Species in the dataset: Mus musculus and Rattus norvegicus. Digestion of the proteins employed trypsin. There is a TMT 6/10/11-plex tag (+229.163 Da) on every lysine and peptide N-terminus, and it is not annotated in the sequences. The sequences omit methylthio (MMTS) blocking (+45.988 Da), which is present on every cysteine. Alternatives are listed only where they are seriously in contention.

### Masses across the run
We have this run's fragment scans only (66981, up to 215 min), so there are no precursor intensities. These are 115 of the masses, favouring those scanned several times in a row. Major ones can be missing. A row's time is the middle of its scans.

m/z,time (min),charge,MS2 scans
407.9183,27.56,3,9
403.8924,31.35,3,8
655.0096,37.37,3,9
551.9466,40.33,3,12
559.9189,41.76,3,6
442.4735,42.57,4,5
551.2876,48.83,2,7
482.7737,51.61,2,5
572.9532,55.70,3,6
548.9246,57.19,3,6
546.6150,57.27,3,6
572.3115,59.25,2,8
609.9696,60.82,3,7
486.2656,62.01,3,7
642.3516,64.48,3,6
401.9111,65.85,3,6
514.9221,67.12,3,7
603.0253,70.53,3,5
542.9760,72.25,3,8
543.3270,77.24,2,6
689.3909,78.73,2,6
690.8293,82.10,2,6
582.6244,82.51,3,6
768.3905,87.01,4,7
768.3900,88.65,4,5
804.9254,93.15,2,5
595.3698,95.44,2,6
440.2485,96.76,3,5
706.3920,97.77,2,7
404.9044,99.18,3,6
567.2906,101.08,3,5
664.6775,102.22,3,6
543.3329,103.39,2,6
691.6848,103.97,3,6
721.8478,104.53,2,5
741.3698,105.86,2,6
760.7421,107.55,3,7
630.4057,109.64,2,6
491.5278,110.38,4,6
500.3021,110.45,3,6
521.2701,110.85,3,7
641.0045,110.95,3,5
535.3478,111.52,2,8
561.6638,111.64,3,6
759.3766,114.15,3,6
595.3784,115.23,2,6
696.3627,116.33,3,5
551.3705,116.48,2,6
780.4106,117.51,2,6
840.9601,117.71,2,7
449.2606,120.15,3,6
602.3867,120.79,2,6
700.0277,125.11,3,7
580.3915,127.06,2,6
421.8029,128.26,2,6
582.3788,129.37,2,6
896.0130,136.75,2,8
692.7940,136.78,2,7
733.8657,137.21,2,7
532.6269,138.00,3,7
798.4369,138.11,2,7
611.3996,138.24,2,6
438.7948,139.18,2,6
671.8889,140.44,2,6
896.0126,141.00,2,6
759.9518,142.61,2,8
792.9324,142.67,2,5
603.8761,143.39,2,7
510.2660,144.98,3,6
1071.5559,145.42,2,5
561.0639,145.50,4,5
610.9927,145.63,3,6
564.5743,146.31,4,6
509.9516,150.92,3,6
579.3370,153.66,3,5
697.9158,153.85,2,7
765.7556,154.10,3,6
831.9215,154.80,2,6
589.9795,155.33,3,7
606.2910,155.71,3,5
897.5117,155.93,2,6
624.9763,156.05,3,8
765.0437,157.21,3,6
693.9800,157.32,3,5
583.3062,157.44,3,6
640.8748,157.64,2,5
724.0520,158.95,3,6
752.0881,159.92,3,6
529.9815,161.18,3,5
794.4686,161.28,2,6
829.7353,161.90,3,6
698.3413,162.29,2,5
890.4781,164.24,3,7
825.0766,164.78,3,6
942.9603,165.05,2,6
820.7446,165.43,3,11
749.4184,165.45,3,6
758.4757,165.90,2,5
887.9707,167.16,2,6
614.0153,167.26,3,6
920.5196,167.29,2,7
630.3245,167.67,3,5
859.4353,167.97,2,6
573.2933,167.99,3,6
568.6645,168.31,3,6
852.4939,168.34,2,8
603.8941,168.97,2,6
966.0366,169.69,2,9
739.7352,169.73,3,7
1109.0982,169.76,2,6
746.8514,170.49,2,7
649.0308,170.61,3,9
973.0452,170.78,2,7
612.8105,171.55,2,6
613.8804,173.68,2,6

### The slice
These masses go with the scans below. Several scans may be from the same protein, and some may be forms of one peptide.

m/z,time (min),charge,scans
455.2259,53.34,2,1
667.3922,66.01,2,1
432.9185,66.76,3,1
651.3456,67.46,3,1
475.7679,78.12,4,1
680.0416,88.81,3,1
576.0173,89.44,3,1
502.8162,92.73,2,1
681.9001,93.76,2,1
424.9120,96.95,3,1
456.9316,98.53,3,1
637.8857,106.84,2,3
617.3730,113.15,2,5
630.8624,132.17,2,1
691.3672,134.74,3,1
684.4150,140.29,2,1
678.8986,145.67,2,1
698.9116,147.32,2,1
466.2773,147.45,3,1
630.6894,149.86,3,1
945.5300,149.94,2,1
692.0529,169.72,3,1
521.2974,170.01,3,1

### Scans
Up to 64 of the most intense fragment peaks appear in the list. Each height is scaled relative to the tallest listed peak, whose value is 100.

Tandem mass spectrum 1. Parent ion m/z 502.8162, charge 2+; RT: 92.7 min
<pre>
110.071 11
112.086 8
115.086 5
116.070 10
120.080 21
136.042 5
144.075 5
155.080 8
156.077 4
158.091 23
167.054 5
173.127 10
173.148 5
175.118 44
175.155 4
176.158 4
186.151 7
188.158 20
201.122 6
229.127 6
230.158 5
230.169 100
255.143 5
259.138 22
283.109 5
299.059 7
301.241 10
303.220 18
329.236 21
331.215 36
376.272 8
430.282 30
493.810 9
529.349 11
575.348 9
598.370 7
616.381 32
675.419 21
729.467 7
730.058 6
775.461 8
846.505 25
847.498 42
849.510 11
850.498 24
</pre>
Hits:
* TVVSLTR (confident)
Source protein: ATP-dependent translocase ABCB1 (Abcb1, P43245, Rattus norvegicus) (or a close relative)
Ion assignments: y1 +R (175.118) | y5 (575.348) | b1 +T (331.215) | b2 +V (430.282) | b3 +V (529.349) | b4 +S (616.381) | b5 +L (729.467) | y1-NH3 (158.091) | y2-NH3 (259.138) | b4-H2O (598.370) | a1 (303.220) | parent-H2O 2+ (493.810) | imm(R-NH3) (112.086) | tag ion (230.169)

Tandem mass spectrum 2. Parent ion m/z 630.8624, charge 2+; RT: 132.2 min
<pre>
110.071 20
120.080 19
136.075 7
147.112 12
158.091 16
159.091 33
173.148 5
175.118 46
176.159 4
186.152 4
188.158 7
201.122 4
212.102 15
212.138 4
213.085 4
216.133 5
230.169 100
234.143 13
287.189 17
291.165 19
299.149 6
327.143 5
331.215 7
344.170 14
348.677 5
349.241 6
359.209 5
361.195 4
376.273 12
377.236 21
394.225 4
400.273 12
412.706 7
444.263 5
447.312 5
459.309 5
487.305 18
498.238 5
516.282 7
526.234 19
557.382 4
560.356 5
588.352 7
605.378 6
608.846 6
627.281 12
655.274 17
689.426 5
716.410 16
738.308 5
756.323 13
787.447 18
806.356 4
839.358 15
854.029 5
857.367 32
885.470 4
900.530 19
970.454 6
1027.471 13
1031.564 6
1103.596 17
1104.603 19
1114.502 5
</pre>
Hits:
* GLSTQAIWR (confident)
Source protein: Leucine-rich repeat-containing protein 41 (Lrrc41, Q5M9H1, Rattus norvegicus)
Ion assignments: y1 +R (175.118) | y2 +W (361.195) | b1 +G (287.189) | b2 +L (400.273) | b3 +S (487.305) | b4 +T (588.352) | b5 +Q (716.410) | b6 +A (787.447) | b7 +I (900.530) | y1-NH3 (158.091) | y2-NH3 (344.170) | a3 (459.309) | a4 (560.356) | imm(W) (159.091) | tag ion (230.169)

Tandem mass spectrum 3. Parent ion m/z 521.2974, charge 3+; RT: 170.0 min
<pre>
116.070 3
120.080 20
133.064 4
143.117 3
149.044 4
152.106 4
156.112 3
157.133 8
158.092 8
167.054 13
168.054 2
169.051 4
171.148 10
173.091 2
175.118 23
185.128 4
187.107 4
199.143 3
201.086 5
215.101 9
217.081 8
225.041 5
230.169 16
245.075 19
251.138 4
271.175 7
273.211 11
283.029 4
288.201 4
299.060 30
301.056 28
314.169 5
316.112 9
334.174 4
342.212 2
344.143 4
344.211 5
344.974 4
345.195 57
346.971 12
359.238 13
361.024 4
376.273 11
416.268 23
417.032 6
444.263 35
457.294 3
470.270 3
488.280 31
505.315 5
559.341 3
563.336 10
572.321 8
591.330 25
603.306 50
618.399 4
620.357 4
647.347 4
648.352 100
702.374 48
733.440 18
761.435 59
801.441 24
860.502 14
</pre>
Hits:
* DVFGIVVDEAIR (confident)
Source protein: Cysteine sulfinic acid decarboxylase (Csad, Q64611, Rattus norvegicus)
Ion assignments: y1 +R (175.118) | y2 +I (288.201) | y3 +A (359.238) | y4 +E (488.280) | y5 +D (603.306) | y6 +V (702.374) | y7 +V (801.441) | b1 +D (345.195) | b2 +V (444.263) | b3 +F (591.330) | b4 +G (648.352) | b5 +I (761.435) | b6 +V (860.502) | y1-NH3 (158.092) | y2-NH3 (271.175) | y3-NH3 (342.212) | y4-H2O (470.270) | a2 (416.268) | a3 (563.336) | a4 (620.357) | a5 (733.440) | internal AI-CO (157.133) | internal VV-CO (171.148) | internal EA-CO (173.091) | internal AI (185.128) | internal VD-CO (187.107) | internal VV (199.143) | internal EA (201.086) | internal VD (215.101) | internal DE-CO (217.081) | internal DE (245.075) | internal VVD (314.169) | internal DEA (316.112) | internal VDE (344.143) | imm(F) (120.080) | tag ion (230.169)

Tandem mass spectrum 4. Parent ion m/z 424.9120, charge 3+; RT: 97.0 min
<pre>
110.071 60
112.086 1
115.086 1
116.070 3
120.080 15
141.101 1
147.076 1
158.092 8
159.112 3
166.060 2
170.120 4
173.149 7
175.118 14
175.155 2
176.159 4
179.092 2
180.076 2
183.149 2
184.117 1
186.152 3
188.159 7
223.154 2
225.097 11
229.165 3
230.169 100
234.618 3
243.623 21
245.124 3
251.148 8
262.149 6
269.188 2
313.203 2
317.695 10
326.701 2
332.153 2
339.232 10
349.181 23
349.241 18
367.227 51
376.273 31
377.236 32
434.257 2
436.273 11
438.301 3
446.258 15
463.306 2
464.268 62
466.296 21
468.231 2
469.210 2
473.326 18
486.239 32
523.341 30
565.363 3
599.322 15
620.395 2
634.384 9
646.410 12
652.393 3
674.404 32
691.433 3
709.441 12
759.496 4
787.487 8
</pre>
Hits:
* FSPLLHSSR (confident)
Source protein: Leucine-rich repeat-containing protein 41 (Lrrc41, Q5M9H1, Rattus norvegicus)
Ion assignments: y1 +R (175.118) | y2 +S (262.149) | y3 +S (349.181) | y4 +H (486.239) | y4 2+ (243.623) | y5 +L (599.322) | b1 +F (377.236) | b2 +S (464.268) | b4 +PL (674.404) | b5 +L (787.487) | y1-NH3 (158.092) | y2-NH3 (245.124) | y3-NH3 (332.153) | y4-H2O (468.231) | y4-NH3 (469.210) | y4-H2O 2+ (234.618) | b2-H2O (446.258) | a1 (349.241) | a2 (436.273) | a4 (646.410) | a5 (759.496) | internal LH-CO (223.154) | internal HS (225.097) | internal LH (251.148) | imm(H) (110.071) | imm(R-NH3) (112.086) | imm(F) (120.080) | tag ion (230.169)

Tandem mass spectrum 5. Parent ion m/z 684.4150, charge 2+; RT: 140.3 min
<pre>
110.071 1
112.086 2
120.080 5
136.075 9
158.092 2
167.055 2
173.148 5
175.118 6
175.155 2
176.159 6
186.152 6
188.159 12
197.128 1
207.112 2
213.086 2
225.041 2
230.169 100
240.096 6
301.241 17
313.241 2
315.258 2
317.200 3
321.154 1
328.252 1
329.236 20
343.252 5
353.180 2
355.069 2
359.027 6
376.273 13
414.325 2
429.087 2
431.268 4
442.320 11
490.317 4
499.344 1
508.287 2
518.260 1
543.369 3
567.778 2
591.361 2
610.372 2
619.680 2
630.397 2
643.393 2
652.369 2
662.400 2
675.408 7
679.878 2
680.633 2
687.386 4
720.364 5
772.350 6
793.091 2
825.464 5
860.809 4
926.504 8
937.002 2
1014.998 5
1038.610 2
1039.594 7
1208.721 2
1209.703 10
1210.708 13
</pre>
Hits:
* VLTSFTNK (confident)
Source protein: ATP-dependent translocase ABCB1 (Abcb1, P43245, Rattus norvegicus) (or a close relative)
Ion assignments: y1 +K (376.273) | y2 +N (490.317) | y3 +T (591.361) | y5 +SF (825.464) | y6 +T (926.504) | y7 +L (1039.594) | b1 +V (329.236) | b2 +L (442.320) | b3 +T (543.369) | b4 +S (630.397) | a1 (301.241) | a2 (414.325) | parent-H2O 2+ (675.408) | imm(F) (120.080) | tag ion (230.169)

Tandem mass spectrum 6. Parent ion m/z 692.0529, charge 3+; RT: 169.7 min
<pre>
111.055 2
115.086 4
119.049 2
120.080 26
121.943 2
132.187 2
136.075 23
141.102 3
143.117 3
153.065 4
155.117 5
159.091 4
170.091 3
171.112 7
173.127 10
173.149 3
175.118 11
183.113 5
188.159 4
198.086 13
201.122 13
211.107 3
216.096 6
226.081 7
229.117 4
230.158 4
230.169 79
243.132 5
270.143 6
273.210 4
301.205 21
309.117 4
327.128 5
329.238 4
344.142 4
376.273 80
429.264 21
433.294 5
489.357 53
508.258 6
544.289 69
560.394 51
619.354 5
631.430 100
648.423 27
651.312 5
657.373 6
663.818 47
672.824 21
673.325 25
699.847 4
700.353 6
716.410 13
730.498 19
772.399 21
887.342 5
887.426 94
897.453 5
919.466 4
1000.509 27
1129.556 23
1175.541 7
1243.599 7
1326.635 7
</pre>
Hits:
* AQDLDDLENTVAALK (confident)
Source protein: Leucine zipper transcription factor-like protein 1 (Lztfl1, Q562C6, Rattus norvegicus)
Ion assignments: y1 +K (376.273) | y2 +L (489.357) | y3 +A (560.394) | y4 +A (631.430) | y5 +V (730.498) | b1 +A (301.205) | b2 +Q (429.264) | b3 +D (544.289) | b4 +L (657.373) | b5 +D (772.399) | b6 +D (887.426) | b7 +L (1000.509) | b8 +E (1129.556) | b9 +N (1243.599) | b10-H2O (1326.635) | a1 (273.210) | internal VA-CO (143.117) | internal VA (171.112) | internal TV-CO (173.127) | internal TV-H2O (183.113) | internal NT-H2O (198.086) | internal TV (201.122) | internal NT (216.096) | internal DL (229.117) | internal LE (243.132) | internal DLD (344.142) | tag ion (230.169)

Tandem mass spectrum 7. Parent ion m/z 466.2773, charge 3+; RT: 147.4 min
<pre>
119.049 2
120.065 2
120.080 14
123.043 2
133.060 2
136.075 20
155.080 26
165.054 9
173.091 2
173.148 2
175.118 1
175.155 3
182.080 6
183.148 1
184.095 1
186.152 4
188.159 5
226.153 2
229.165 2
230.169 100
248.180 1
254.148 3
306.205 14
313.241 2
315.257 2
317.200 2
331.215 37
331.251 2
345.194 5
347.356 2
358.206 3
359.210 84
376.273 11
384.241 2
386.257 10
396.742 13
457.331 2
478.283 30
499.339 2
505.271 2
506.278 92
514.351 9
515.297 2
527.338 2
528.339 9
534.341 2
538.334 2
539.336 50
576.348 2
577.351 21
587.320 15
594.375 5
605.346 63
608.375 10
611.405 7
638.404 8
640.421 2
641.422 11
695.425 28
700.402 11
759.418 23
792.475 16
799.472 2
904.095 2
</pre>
Hits:
* EFVPGVKY (confident)
Source protein: Polyadenylate-binding protein-interacting protein 2 (Paip2, Q6AXZ0, Rattus norvegicus) (or a close relative)
Ion assignments: y1 +Y (182.080) | y2 +K (539.336) | y3 +V (638.404) | y4 +G (695.425) | y5 +P (792.475) | y5 2+ (396.742) | b1 +E (359.210) | b2 +F (506.278) | b3 +V (605.346) | b5 +PG (759.418) | b7 2+ +VK (608.375) | a1 (331.215) | a2 (478.283) | a3 (577.351) | internal PG (155.080) | internal VPG (254.148) | internal VK (457.331) | internal GVK (514.351) | internal PGVK (611.405) | imm(F) (120.080) | imm(Y) (136.075) | tag ion (230.169)

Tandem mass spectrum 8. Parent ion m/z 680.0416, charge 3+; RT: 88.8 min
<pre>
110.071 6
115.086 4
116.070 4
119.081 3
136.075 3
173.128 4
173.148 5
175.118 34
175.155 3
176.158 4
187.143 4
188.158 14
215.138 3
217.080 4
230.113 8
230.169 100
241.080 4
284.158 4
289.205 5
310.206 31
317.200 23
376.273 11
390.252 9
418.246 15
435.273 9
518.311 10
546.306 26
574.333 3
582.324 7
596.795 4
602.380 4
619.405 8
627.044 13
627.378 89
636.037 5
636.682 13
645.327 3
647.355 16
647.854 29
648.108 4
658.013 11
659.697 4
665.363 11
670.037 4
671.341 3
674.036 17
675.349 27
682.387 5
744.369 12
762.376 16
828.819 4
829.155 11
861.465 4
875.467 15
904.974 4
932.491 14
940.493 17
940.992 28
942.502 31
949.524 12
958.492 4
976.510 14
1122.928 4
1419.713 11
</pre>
Hits:
* STQESLTIGGTDSKR (confident)
Source protein: Leucine-rich repeat-containing protein 41 (Lrrc41, Q5M9H1, Rattus norvegicus)
Ion assignments: y1 +R (175.118) | y3 +SK (619.405) | y3 2+ (310.206) | y7 (949.524) | y9 2+ +TI (582.324) | y11 2+ +SL (682.387) | y14 2+ +TQE (861.465) | b1 +S (317.200) | b2 +T (418.246) | b3 +Q (546.306) | b4 +E (675.349) | b5 +S (762.376) | b6 +L (875.467) | b7 +T (976.510) | b12 (1419.713) | b14 2+ +SK (932.491) | y3-NH3 (602.380) | b5-H2O (744.369) | b7-H2O (958.492) | a1 (289.205) | a2 (390.252) | a3 (518.311) | a4 (647.355) | parent-H2O 3+ (674.036) | tag ion (230.169)

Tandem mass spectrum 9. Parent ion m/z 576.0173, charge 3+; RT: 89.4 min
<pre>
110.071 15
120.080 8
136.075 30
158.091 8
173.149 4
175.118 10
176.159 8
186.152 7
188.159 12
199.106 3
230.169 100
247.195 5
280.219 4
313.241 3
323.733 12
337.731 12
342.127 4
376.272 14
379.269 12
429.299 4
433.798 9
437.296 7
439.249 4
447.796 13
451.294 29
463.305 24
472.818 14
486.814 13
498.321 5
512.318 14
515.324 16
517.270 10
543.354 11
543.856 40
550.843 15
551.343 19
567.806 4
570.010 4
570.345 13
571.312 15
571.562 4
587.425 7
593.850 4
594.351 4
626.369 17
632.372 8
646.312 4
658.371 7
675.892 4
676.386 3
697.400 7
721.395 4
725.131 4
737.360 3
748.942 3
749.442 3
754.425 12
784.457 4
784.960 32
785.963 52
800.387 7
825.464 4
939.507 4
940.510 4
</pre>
Hits:
* KSLNAGAYSK (confident)
Source protein: Palmitoyl-protein thioesterase 1 (Ppt1, P45479, Rattus norvegicus)
Ion assignments: y1 +K (376.272) | y2 +S (463.305) | y3 +Y (626.369) | y4 +A (697.400) | y5 +G (754.425) | y6 +A (825.464) | y7 +N (939.507) | b1 +K (587.425) | b2 2+ +S (337.731) | b4 2+ +LN (451.294) | b5 2+ +A (486.814) | b6 2+ +G (515.324) | b7 2+ +A (550.843) | b8 2+ +Y (632.372) | b9 2+ +S (675.892) | parent-H2O 3+ (570.010) | parent-NH3 3+ (570.345) | imm(Y) (136.075) | tag ion (230.169) | b7 2+ iso1 (551.343) | y7 iso1 (940.510)

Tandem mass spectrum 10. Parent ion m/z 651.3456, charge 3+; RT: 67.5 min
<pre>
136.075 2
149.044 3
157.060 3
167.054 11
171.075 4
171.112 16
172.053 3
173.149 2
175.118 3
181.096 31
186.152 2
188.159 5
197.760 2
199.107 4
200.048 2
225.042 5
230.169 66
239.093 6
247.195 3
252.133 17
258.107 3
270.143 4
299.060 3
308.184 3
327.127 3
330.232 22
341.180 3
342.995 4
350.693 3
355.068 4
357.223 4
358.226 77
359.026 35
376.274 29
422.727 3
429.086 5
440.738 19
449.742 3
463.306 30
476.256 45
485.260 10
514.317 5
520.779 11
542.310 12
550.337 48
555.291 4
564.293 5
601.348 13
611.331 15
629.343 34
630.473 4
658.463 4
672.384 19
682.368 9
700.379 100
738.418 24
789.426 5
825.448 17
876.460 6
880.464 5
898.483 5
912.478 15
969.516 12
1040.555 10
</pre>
Hits:
* QPSSAPTAASSSTSSK (confident)
Source protein: Leucine-rich repeat-containing protein 41 (Lrrc41, Q5M9H1, Rattus norvegicus)
Ion assignments: y1 +K (376.274) | y2 +S (463.306) | y3 +S (550.337) | y5 +ST (738.418) | y6 +S (825.448) | y7 +S (912.478) | b1 +Q (358.226) | b3 +PS (542.310) | b4 +S (629.343) | b5 +A (700.379) | b7 +PT (898.483) | b8 +A (969.516) | b9 +A (1040.555) | b4-H2O (611.331) | b5-H2O (682.368) | b7-H2O (880.464) | a1 (330.232) | a3 (514.317) | a4 (601.348) | a5 (672.384) | internal PT-CO (171.112) | internal PT-H2O (181.096) | internal PT (199.107) | internal APT-H2O (252.133) | internal APT (270.143) | internal APTA (341.180) | tag ion (230.169)

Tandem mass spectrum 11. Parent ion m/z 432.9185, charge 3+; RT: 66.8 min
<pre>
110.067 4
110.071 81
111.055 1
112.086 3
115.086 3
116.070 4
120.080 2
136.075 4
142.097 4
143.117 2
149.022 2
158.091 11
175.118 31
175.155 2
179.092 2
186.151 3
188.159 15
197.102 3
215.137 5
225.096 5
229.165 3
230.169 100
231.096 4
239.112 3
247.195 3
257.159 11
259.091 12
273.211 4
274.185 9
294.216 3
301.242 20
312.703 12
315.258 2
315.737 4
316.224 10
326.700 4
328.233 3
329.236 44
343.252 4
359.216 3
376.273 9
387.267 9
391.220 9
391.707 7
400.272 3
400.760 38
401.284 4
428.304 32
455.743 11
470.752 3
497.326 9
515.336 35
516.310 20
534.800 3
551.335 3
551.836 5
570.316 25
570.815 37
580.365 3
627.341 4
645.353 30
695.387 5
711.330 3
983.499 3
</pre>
Hits:
* VVSHEEIVR (confident)
Source protein: ATP-dependent translocase ABCB1 (Abcb1, P43245, Rattus norvegicus)
Ion assignments: y1 +R (175.118) | y2 +V (274.185) | y3 +I (387.267) | y4 +E (516.310) | y5 +E (645.353) | y6 2+ +H (391.707) | b1 +V (329.236) | b2 +V (428.304) | b3 +S (515.336) | b4 2+ +H (326.700) | b5 2+ +E (391.220) | b6 2+ +E (455.743) | y1-NH3 (158.091) | y2-NH3 (257.159) | y5-H2O (627.341) | b3-H2O (497.326) | a1 (301.242) | internal SH-CO (197.102) | internal SH (225.096) | internal EE-CO (231.096) | internal EE (259.091) | imm(H) (110.071) | imm(R-NH3) (112.086) | tag ion (230.169)

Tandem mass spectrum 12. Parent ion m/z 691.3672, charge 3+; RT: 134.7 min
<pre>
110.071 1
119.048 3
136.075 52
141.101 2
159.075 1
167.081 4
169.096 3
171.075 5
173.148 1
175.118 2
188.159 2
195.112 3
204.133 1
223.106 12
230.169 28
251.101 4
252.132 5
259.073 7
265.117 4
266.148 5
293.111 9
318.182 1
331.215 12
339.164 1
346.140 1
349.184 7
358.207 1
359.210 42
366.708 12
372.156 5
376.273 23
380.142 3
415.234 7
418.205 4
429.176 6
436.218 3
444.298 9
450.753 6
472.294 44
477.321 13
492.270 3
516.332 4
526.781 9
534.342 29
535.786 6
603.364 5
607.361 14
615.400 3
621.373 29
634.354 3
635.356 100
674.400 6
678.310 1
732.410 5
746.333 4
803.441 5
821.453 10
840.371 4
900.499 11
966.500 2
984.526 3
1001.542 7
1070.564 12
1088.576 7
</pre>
Hits:
* ELYPPATSYEASGTK (confident)
Source protein: Leucine-rich repeat-containing protein 41 (Lrrc41, Q5M9H1, Rattus norvegicus)
Ion assignments: y1 +K (376.273) | y2 +T (477.321) | y3 +G (534.342) | y4 +S (621.373) | y6 +EA (821.453) | b1 +E (359.210) | b2 +L (472.294) | b3 +Y (635.356) | b4 +P (732.410) | b6 +PA (900.499) | b7 +T (1001.542) | b8 +S (1088.576) | y3-H2O (516.332) | y4-H2O (603.364) | y5-H2O (674.400) | y6-H2O (803.441) | y7-H2O (966.500) | b8-H2O (1070.564) | a1 (331.215) | a2 (444.298) | a3 (607.361) | internal PA-CO (141.101) | internal AS (159.075) | internal PA (169.096) | internal PP (195.112) | internal SY-CO (223.106) | internal SY (251.101) | internal YE-CO (265.117) | internal PPA (266.148) | internal YE (293.111) | internal SYE (380.142) | imm(Y) (136.075) | tag ion (230.169)

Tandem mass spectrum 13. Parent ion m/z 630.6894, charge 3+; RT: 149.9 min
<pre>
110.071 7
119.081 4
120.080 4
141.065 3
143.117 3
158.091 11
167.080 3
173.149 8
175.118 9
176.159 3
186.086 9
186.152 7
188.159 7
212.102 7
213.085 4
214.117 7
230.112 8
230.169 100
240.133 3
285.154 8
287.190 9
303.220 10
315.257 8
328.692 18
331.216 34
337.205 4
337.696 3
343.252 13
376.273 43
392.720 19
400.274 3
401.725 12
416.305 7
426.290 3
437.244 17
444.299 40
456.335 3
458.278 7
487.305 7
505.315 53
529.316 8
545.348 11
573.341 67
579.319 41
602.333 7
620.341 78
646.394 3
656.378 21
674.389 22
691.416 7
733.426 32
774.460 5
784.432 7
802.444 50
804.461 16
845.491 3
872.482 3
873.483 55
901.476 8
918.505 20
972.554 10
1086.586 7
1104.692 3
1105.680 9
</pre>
Hits:
* TIETQAVNALDEK (confident)
Source protein: Leucine zipper transcription factor-like protein 1 (Lztfl1, Q562C6, Rattus norvegicus)
Ion assignments: y1 +K (376.273) | y2 +E (505.315) | y3 +D (620.341) | y4 +L (733.426) | y5 +A (804.461) | y6 +N (918.505) | b1 +T (331.216) | b2 +I (444.299) | b3 +E (573.341) | b4 +T (674.389) | b5 +Q (802.444) | b6 +A (873.483) | b7 +V (972.554) | b8 +N (1086.586) | y2-H2O (487.305) | y3-H2O (602.333) | y6-NH3 (901.476) | b2-H2O (426.290) | b4-H2O (656.378) | b5-H2O (784.432) | a1 (303.220) | a2 (416.305) | a3 (545.348) | a4 (646.394) | a6 (845.491) | internal NA-CO (158.091) | internal NA (186.086) | internal TQ-H2O (212.102) | internal VN (214.117) | internal TQ (230.112) | internal AVN (285.154) | tag ion (230.169)

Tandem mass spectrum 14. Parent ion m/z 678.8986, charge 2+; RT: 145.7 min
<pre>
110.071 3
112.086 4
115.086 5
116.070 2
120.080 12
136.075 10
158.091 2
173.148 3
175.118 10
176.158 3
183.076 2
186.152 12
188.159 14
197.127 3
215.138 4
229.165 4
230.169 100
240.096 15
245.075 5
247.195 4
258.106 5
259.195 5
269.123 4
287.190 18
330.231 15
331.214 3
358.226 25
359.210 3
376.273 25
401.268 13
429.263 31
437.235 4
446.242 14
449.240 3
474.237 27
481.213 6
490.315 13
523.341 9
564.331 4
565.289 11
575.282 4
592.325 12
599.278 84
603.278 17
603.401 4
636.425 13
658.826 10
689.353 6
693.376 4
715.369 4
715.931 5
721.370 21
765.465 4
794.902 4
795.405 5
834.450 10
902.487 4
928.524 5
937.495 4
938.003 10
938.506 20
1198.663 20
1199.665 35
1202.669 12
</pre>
Hits:
* GAAYEIFK (confident)
Source protein: ATP-dependent translocase ABCB1 (Abcb1, P43245, Rattus norvegicus)
Ion assignments: y1 +K (376.273) | y2 +F (523.341) | y3 +I (636.425) | y4 +E (765.465) | y5 +Y (928.524) | b1 +G (287.190) | b2 +A (358.226) | b3 +A (429.263) | b4 +Y (592.325) | b5 +E (721.370) | b6 +I (834.450) | a1 (259.195) | a2 (330.231) | a3 (401.268) | a4 (564.331) | a5 (693.376) | imm(F) (120.080) | imm(Y) (136.075) | tag ion (230.169)

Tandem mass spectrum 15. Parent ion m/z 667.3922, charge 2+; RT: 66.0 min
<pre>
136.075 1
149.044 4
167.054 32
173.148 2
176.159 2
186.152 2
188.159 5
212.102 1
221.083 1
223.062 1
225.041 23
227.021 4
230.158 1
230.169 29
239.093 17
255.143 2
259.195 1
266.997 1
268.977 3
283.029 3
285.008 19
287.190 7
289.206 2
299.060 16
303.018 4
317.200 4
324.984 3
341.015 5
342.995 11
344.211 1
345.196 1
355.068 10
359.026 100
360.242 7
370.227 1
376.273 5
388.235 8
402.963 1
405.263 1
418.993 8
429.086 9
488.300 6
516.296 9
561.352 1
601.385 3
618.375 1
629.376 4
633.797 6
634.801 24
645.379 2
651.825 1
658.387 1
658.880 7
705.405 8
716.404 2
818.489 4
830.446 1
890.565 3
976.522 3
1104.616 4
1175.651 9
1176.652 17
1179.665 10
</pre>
Hits:
* GTQLSGGQK (confident)
Source protein: ATP-dependent translocase ABCB1 (Abcb1, P43245, Rattus norvegicus) (or a close relative)
Ion assignments: y1 +K (376.273) | y3 +GQ (561.352) | y4 +G (618.375) | y5 +S (705.405) | y6 +L (818.489) | b1 +G (287.190) | b2 +T (388.235) | b3 +Q (516.296) | b4 +L (629.376) | b5 +S (716.404) | b7 +GG (830.446) | b2-H2O (370.227) | a1 (259.195) | a2 (360.242) | a3 (488.300) | a4 (601.385) | parent-H2O 2+ (658.387) | parent-NH3 2+ (658.880) | tag ion (230.169)

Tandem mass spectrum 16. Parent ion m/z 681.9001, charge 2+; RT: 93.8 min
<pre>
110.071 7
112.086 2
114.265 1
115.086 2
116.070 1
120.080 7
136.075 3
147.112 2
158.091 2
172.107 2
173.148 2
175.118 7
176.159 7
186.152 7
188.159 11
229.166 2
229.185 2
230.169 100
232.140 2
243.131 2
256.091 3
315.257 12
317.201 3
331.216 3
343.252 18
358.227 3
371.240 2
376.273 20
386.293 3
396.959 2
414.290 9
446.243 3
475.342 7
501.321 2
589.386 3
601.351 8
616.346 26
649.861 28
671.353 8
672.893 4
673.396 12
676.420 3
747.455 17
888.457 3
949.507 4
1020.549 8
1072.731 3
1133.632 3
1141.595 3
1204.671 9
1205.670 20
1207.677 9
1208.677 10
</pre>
Hits:
* LASDASNVK (confident)
Source protein: ATP-dependent translocase ABCB1 (Abcb1, P43245, Rattus norvegicus)
Ion assignments: y1 +K (376.273) | y2 +V (475.342) | y3 +N (589.386) | y4 +S (676.420) | y5 +A (747.455) | y7 +SD (949.507) | y8 +A (1020.549) | b1 +L (343.252) | b2 +A (414.290) | b3 +S (501.321) | b4 +D (616.346) | b7 +ASN (888.457) | a1 (315.257) | a2 (386.293) | parent-H2O 2+ (672.893) | parent-NH3 2+ (673.396) | tag ion (230.169)

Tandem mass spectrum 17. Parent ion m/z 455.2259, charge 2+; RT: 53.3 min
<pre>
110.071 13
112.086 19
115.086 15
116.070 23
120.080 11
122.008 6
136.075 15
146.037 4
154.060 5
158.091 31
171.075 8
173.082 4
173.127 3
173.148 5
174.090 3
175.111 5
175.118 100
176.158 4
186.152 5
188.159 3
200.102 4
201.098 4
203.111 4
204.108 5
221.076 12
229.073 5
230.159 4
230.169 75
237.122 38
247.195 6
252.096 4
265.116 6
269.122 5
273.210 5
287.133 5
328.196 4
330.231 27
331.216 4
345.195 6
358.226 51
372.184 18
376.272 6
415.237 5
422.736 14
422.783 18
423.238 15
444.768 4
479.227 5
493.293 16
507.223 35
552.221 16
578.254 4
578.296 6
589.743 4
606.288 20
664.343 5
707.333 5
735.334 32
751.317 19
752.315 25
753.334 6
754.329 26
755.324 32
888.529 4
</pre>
Hits: no confident match

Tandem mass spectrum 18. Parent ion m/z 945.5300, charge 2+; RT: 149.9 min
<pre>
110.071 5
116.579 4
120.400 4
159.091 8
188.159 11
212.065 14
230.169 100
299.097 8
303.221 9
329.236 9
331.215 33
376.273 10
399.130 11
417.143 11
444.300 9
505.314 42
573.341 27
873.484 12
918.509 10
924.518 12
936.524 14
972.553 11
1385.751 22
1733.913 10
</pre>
Same neutral mass as scan 13, in a different charge state and at about the same time. Recurring here: scan 13's b1, b2, b3, b6, b7, y1, y2 and y6.
Hits:
* TIETQAVNALDEK (confident)
Source protein: Leucine zipper transcription factor-like protein 1 (Lztfl1, Q562C6, Rattus norvegicus)
Ion assignments: y1 +K (376.273) | y2 +E (505.314) | y6 (918.509) | b1 +T (331.215) | b2 +I (444.300) | b3 +E (573.341) | b6 +TQA (873.484) | b7 +V (972.553) | b11 (1385.751) | a1 (303.221) | parent-H2O 2+ (936.524) | tag ion (230.169)

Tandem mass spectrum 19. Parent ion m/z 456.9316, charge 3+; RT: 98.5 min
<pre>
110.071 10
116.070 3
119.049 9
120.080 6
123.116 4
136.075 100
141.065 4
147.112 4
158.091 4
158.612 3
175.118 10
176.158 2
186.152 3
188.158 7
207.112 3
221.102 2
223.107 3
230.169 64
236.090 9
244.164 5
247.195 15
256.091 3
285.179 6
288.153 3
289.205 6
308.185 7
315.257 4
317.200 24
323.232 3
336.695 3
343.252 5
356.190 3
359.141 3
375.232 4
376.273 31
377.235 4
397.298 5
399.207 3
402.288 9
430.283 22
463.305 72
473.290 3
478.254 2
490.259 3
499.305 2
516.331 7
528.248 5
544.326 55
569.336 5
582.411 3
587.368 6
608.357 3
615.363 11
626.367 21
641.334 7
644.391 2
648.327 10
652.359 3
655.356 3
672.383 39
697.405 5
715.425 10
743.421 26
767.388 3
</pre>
Compared with scan 9, the neutral mass is about 357.26 Da lighter. The peaks in common include scan 9's y1, y2, y3 and y4.
Hits:
* SLNAGAYSK (confident)
Source protein: Palmitoyl-protein thioesterase 1 (Ppt1, P45479, Rattus norvegicus)
Ion assignments: y1 +K (376.273) | y2 +S (463.305) | y3 +Y (626.367) | y4 +A (697.405) | b1 +S (317.200) | b2 +L (430.283) | b3 +N (544.326) | b4 +A (615.363) | b5 +G (672.383) | b6 +A (743.421) | y3-H2O (608.357) | b5-NH3 (655.356) | a1 (289.205) | a2 (402.288) | a3 (516.331) | a4 (587.368) | a5 (644.391) | a6 (715.425) | internal LNAG (356.190) | imm(Y) (136.075) | tag ion (230.169)

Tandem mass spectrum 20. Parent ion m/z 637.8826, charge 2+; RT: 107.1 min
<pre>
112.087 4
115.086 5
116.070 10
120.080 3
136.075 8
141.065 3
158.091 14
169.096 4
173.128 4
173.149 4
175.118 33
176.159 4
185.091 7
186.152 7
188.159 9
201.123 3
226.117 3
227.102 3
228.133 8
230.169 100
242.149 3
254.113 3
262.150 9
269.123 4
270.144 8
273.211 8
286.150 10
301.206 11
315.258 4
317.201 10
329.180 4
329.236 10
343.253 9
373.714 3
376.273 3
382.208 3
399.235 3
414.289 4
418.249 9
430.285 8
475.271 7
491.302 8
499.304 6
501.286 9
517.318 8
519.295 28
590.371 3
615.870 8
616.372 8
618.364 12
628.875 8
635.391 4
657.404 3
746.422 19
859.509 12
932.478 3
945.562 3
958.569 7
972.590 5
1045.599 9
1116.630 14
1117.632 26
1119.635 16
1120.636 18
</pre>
Hits:
* STTVQLLQR (confident)
Source protein: ATP-dependent translocase ABCB1 (Abcb1, P43245, Rattus norvegicus) (or a close relative)
Ion assignments: y1 +R (175.118) | y5 (657.404) | y8 +TTV (958.569) | b1 +S (317.201) | b2 +T (418.249) | b3 +T (519.295) | b4 +V (618.364) | b5 +Q (746.422) | b6 +L (859.509) | b7 +L (972.590) | y1-NH3 (158.091) | y2-NH3 (286.150) | y3-NH3 (399.235) | b3-H2O (501.286) | a3 (491.302) | a4 (590.371) | parent-H2O 2+ (628.875) | internal TVQ (329.180) | imm(R-NH3) (112.087) | tag ion (230.169)

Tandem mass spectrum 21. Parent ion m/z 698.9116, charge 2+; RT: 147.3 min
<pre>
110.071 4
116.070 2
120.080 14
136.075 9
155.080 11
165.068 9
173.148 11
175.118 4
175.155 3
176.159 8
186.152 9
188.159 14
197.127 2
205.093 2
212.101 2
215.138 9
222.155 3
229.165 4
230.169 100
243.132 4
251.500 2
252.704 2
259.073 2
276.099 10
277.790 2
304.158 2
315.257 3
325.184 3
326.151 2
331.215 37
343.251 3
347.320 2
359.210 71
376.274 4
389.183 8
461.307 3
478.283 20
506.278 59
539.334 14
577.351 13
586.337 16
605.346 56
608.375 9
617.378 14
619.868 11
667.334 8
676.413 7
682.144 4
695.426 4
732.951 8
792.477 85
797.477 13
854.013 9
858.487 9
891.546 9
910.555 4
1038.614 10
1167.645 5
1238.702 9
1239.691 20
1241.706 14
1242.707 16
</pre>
The same neutral mass as scan 7, at another charge and at about the same time. The peaks in common include that scan's b1, b2, b3, b7 2+, y2, y4 and y5.
Hits:
* EFVPGVKY (confident)
Source protein: Polyadenylate-binding protein-interacting protein 2 (Paip2, Q6AXZ0, Rattus norvegicus) (or a close relative)
Ion assignments: y2 +KY (539.334) | y4 +GV (695.426) | y5 +P (792.477) | y6 +V (891.546) | y7 +F (1038.614) | b1 +E (359.210) | b2 +F (506.278) | b3 +V (605.346) | b6 +PGV (858.487) | b7 2+ +K (608.375) | a1 (331.215) | a2 (478.283) | a3 (577.351) | internal PG (155.080) | internal VP (197.127) | imm(F) (120.080) | imm(Y) (136.075) | tag ion (230.169)

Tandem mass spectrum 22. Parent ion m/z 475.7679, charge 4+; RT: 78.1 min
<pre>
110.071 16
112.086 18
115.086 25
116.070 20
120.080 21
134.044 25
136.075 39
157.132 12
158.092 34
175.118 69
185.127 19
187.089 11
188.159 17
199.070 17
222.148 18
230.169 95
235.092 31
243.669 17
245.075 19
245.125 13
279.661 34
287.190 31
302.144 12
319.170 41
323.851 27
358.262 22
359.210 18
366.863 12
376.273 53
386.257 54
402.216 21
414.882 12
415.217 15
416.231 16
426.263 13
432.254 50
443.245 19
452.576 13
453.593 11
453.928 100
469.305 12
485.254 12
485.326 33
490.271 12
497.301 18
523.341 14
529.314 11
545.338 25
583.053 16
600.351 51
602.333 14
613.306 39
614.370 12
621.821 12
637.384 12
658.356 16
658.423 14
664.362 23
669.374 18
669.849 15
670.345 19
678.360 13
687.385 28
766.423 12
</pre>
Hits:
* GRAPSRDEGSLLLGSR (confident)
Source protein: Leucine-rich repeat-containing protein 41 (Lrrc41, Q5M9H1, Rattus norvegicus)
Ion assignments: y1 +R (175.118) | y3 +GS (319.170) | y4 +L (432.254) | y5 +L (545.338) | y6 +L (658.423) | b1 +G (287.190) | b2 2+ +R (222.148) | b7 3+ (323.851) | b8 3+ +E (366.863) | b10 2+ +GS (621.821) | b10 3+ (414.882) | b11 2+ +L (678.360) | b11 3+ (452.576) | b12 3+ +L (490.271) | y1-NH3 (158.092) | y2-NH3 (245.125) | y3-NH3 (302.144) | b2-NH3 (426.263) | b3-NH3 (497.301) | b10-NH3 2+ (613.306) | b11-NH3 2+ (669.849) | imm(R-NH3) (112.086) | tag ion (230.169) | b10 3+ iso1 (415.217) | b11-NH3 2+ iso1 (670.345)

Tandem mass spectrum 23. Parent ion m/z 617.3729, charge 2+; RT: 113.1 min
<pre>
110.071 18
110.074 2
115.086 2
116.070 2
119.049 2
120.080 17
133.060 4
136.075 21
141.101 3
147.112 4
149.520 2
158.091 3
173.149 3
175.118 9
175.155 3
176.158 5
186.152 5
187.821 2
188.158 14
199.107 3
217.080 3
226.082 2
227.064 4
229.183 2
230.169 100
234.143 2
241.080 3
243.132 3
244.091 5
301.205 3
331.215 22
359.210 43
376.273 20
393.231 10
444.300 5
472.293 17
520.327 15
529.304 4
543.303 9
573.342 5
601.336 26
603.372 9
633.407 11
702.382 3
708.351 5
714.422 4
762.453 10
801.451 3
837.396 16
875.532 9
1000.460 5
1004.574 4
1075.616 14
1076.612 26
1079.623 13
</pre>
Hits:
* ELEISGK (probable)
Source protein: ATP-dependent translocase ABCB1 (Abcb1, P43245, Rattus norvegicus) (or a close relative)
Ion assignments: y1 +K (376.273) | y3 +SG (520.327) | y4 +I (633.407) | y5 +E (762.453) | y6 +L (875.532) | b1 +E (359.210) | b2 +L (472.293) | b3 +E (601.336) | b4 +I (714.422) | b5 +S (801.451) | a1 (331.215) | a2 (444.300) | a3 (573.342) | tag ion (230.169)

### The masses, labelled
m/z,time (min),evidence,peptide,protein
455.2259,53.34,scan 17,unassigned,-
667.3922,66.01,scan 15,GTQLSGGQK,Abcb1 (or a close relative)
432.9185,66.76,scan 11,VVSHEEIVR,Abcb1
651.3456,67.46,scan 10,QPSSAPTAASSSTSSK,Lrrc41
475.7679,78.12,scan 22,GRAPSRDEGSLLLGSR,Lrrc41
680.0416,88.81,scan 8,STQESLTIGGTDSKR,Lrrc41
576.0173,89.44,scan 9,KSLNAGAYSK,Ppt1
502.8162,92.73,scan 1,TVVSLTR,Abcb1 (or a close relative)
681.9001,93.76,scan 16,LASDASNVK,Abcb1
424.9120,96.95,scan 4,FSPLLHSSR,Lrrc41
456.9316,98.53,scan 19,SLNAGAYSK,Ppt1
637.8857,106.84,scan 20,STTVQLLQR,Abcb1 (or a close relative)
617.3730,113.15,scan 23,ELEISGK,Abcb1 (or a close relative)
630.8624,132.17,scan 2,GLSTQAIWR,Lrrc41
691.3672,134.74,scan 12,ELYPPATSYEASGTK,Lrrc41
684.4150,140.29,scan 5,VLTSFTNK,Abcb1 (or a close relative)
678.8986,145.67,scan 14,GAAYEIFK,Abcb1
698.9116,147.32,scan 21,EFVPGVKY,Paip2 (or a close relative)
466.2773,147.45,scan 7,EFVPGVKY,Paip2 (or a close relative)
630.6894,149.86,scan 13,TIETQAVNALDEK,Lztfl1
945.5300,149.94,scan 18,TIETQAVNALDEK,Lztfl1
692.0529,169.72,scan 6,AQDLDDLENTVAALK,Lztfl1
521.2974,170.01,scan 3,DVFGIVVDEAIR,Csad

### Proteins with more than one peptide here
- Scans 1, 5, 11, 14, 15, 16, 20 and 23: 8 peptides of ATP-dependent translocase ABCB1 (Abcb1, P43245, Rattus norvegicus). These scans cover residues 234-241, 359-366, 433-441, 816-824, 889-895, 906-912, 1138-1146 and 1172-1180 of its 1277 residues. 5 of the peptides could also come from a close relative.
- Scans 2, 4, 8, 10, 12 and 22: 6 peptides of Leucine-rich repeat-containing protein 41 (Lrrc41, Q5M9H1, Rattus norvegicus). These scans cover residues 96-104, 154-162, 272-287 and 326-371 of its 808 residues.
- Scans 6, 13 and 18: 2 peptides of Leucine zipper transcription factor-like protein 1 (Lztfl1, Q562C6, Rattus norvegicus). These scans cover residues 170-182 and 205-219 of its 299 residues.
- Scans 9 and 19: 2 peptides of Palmitoyl-protein thioesterase 1 (Ppt1, P45479, Rattus norvegicus). These scans cover residues 165-174 of its 306 residues.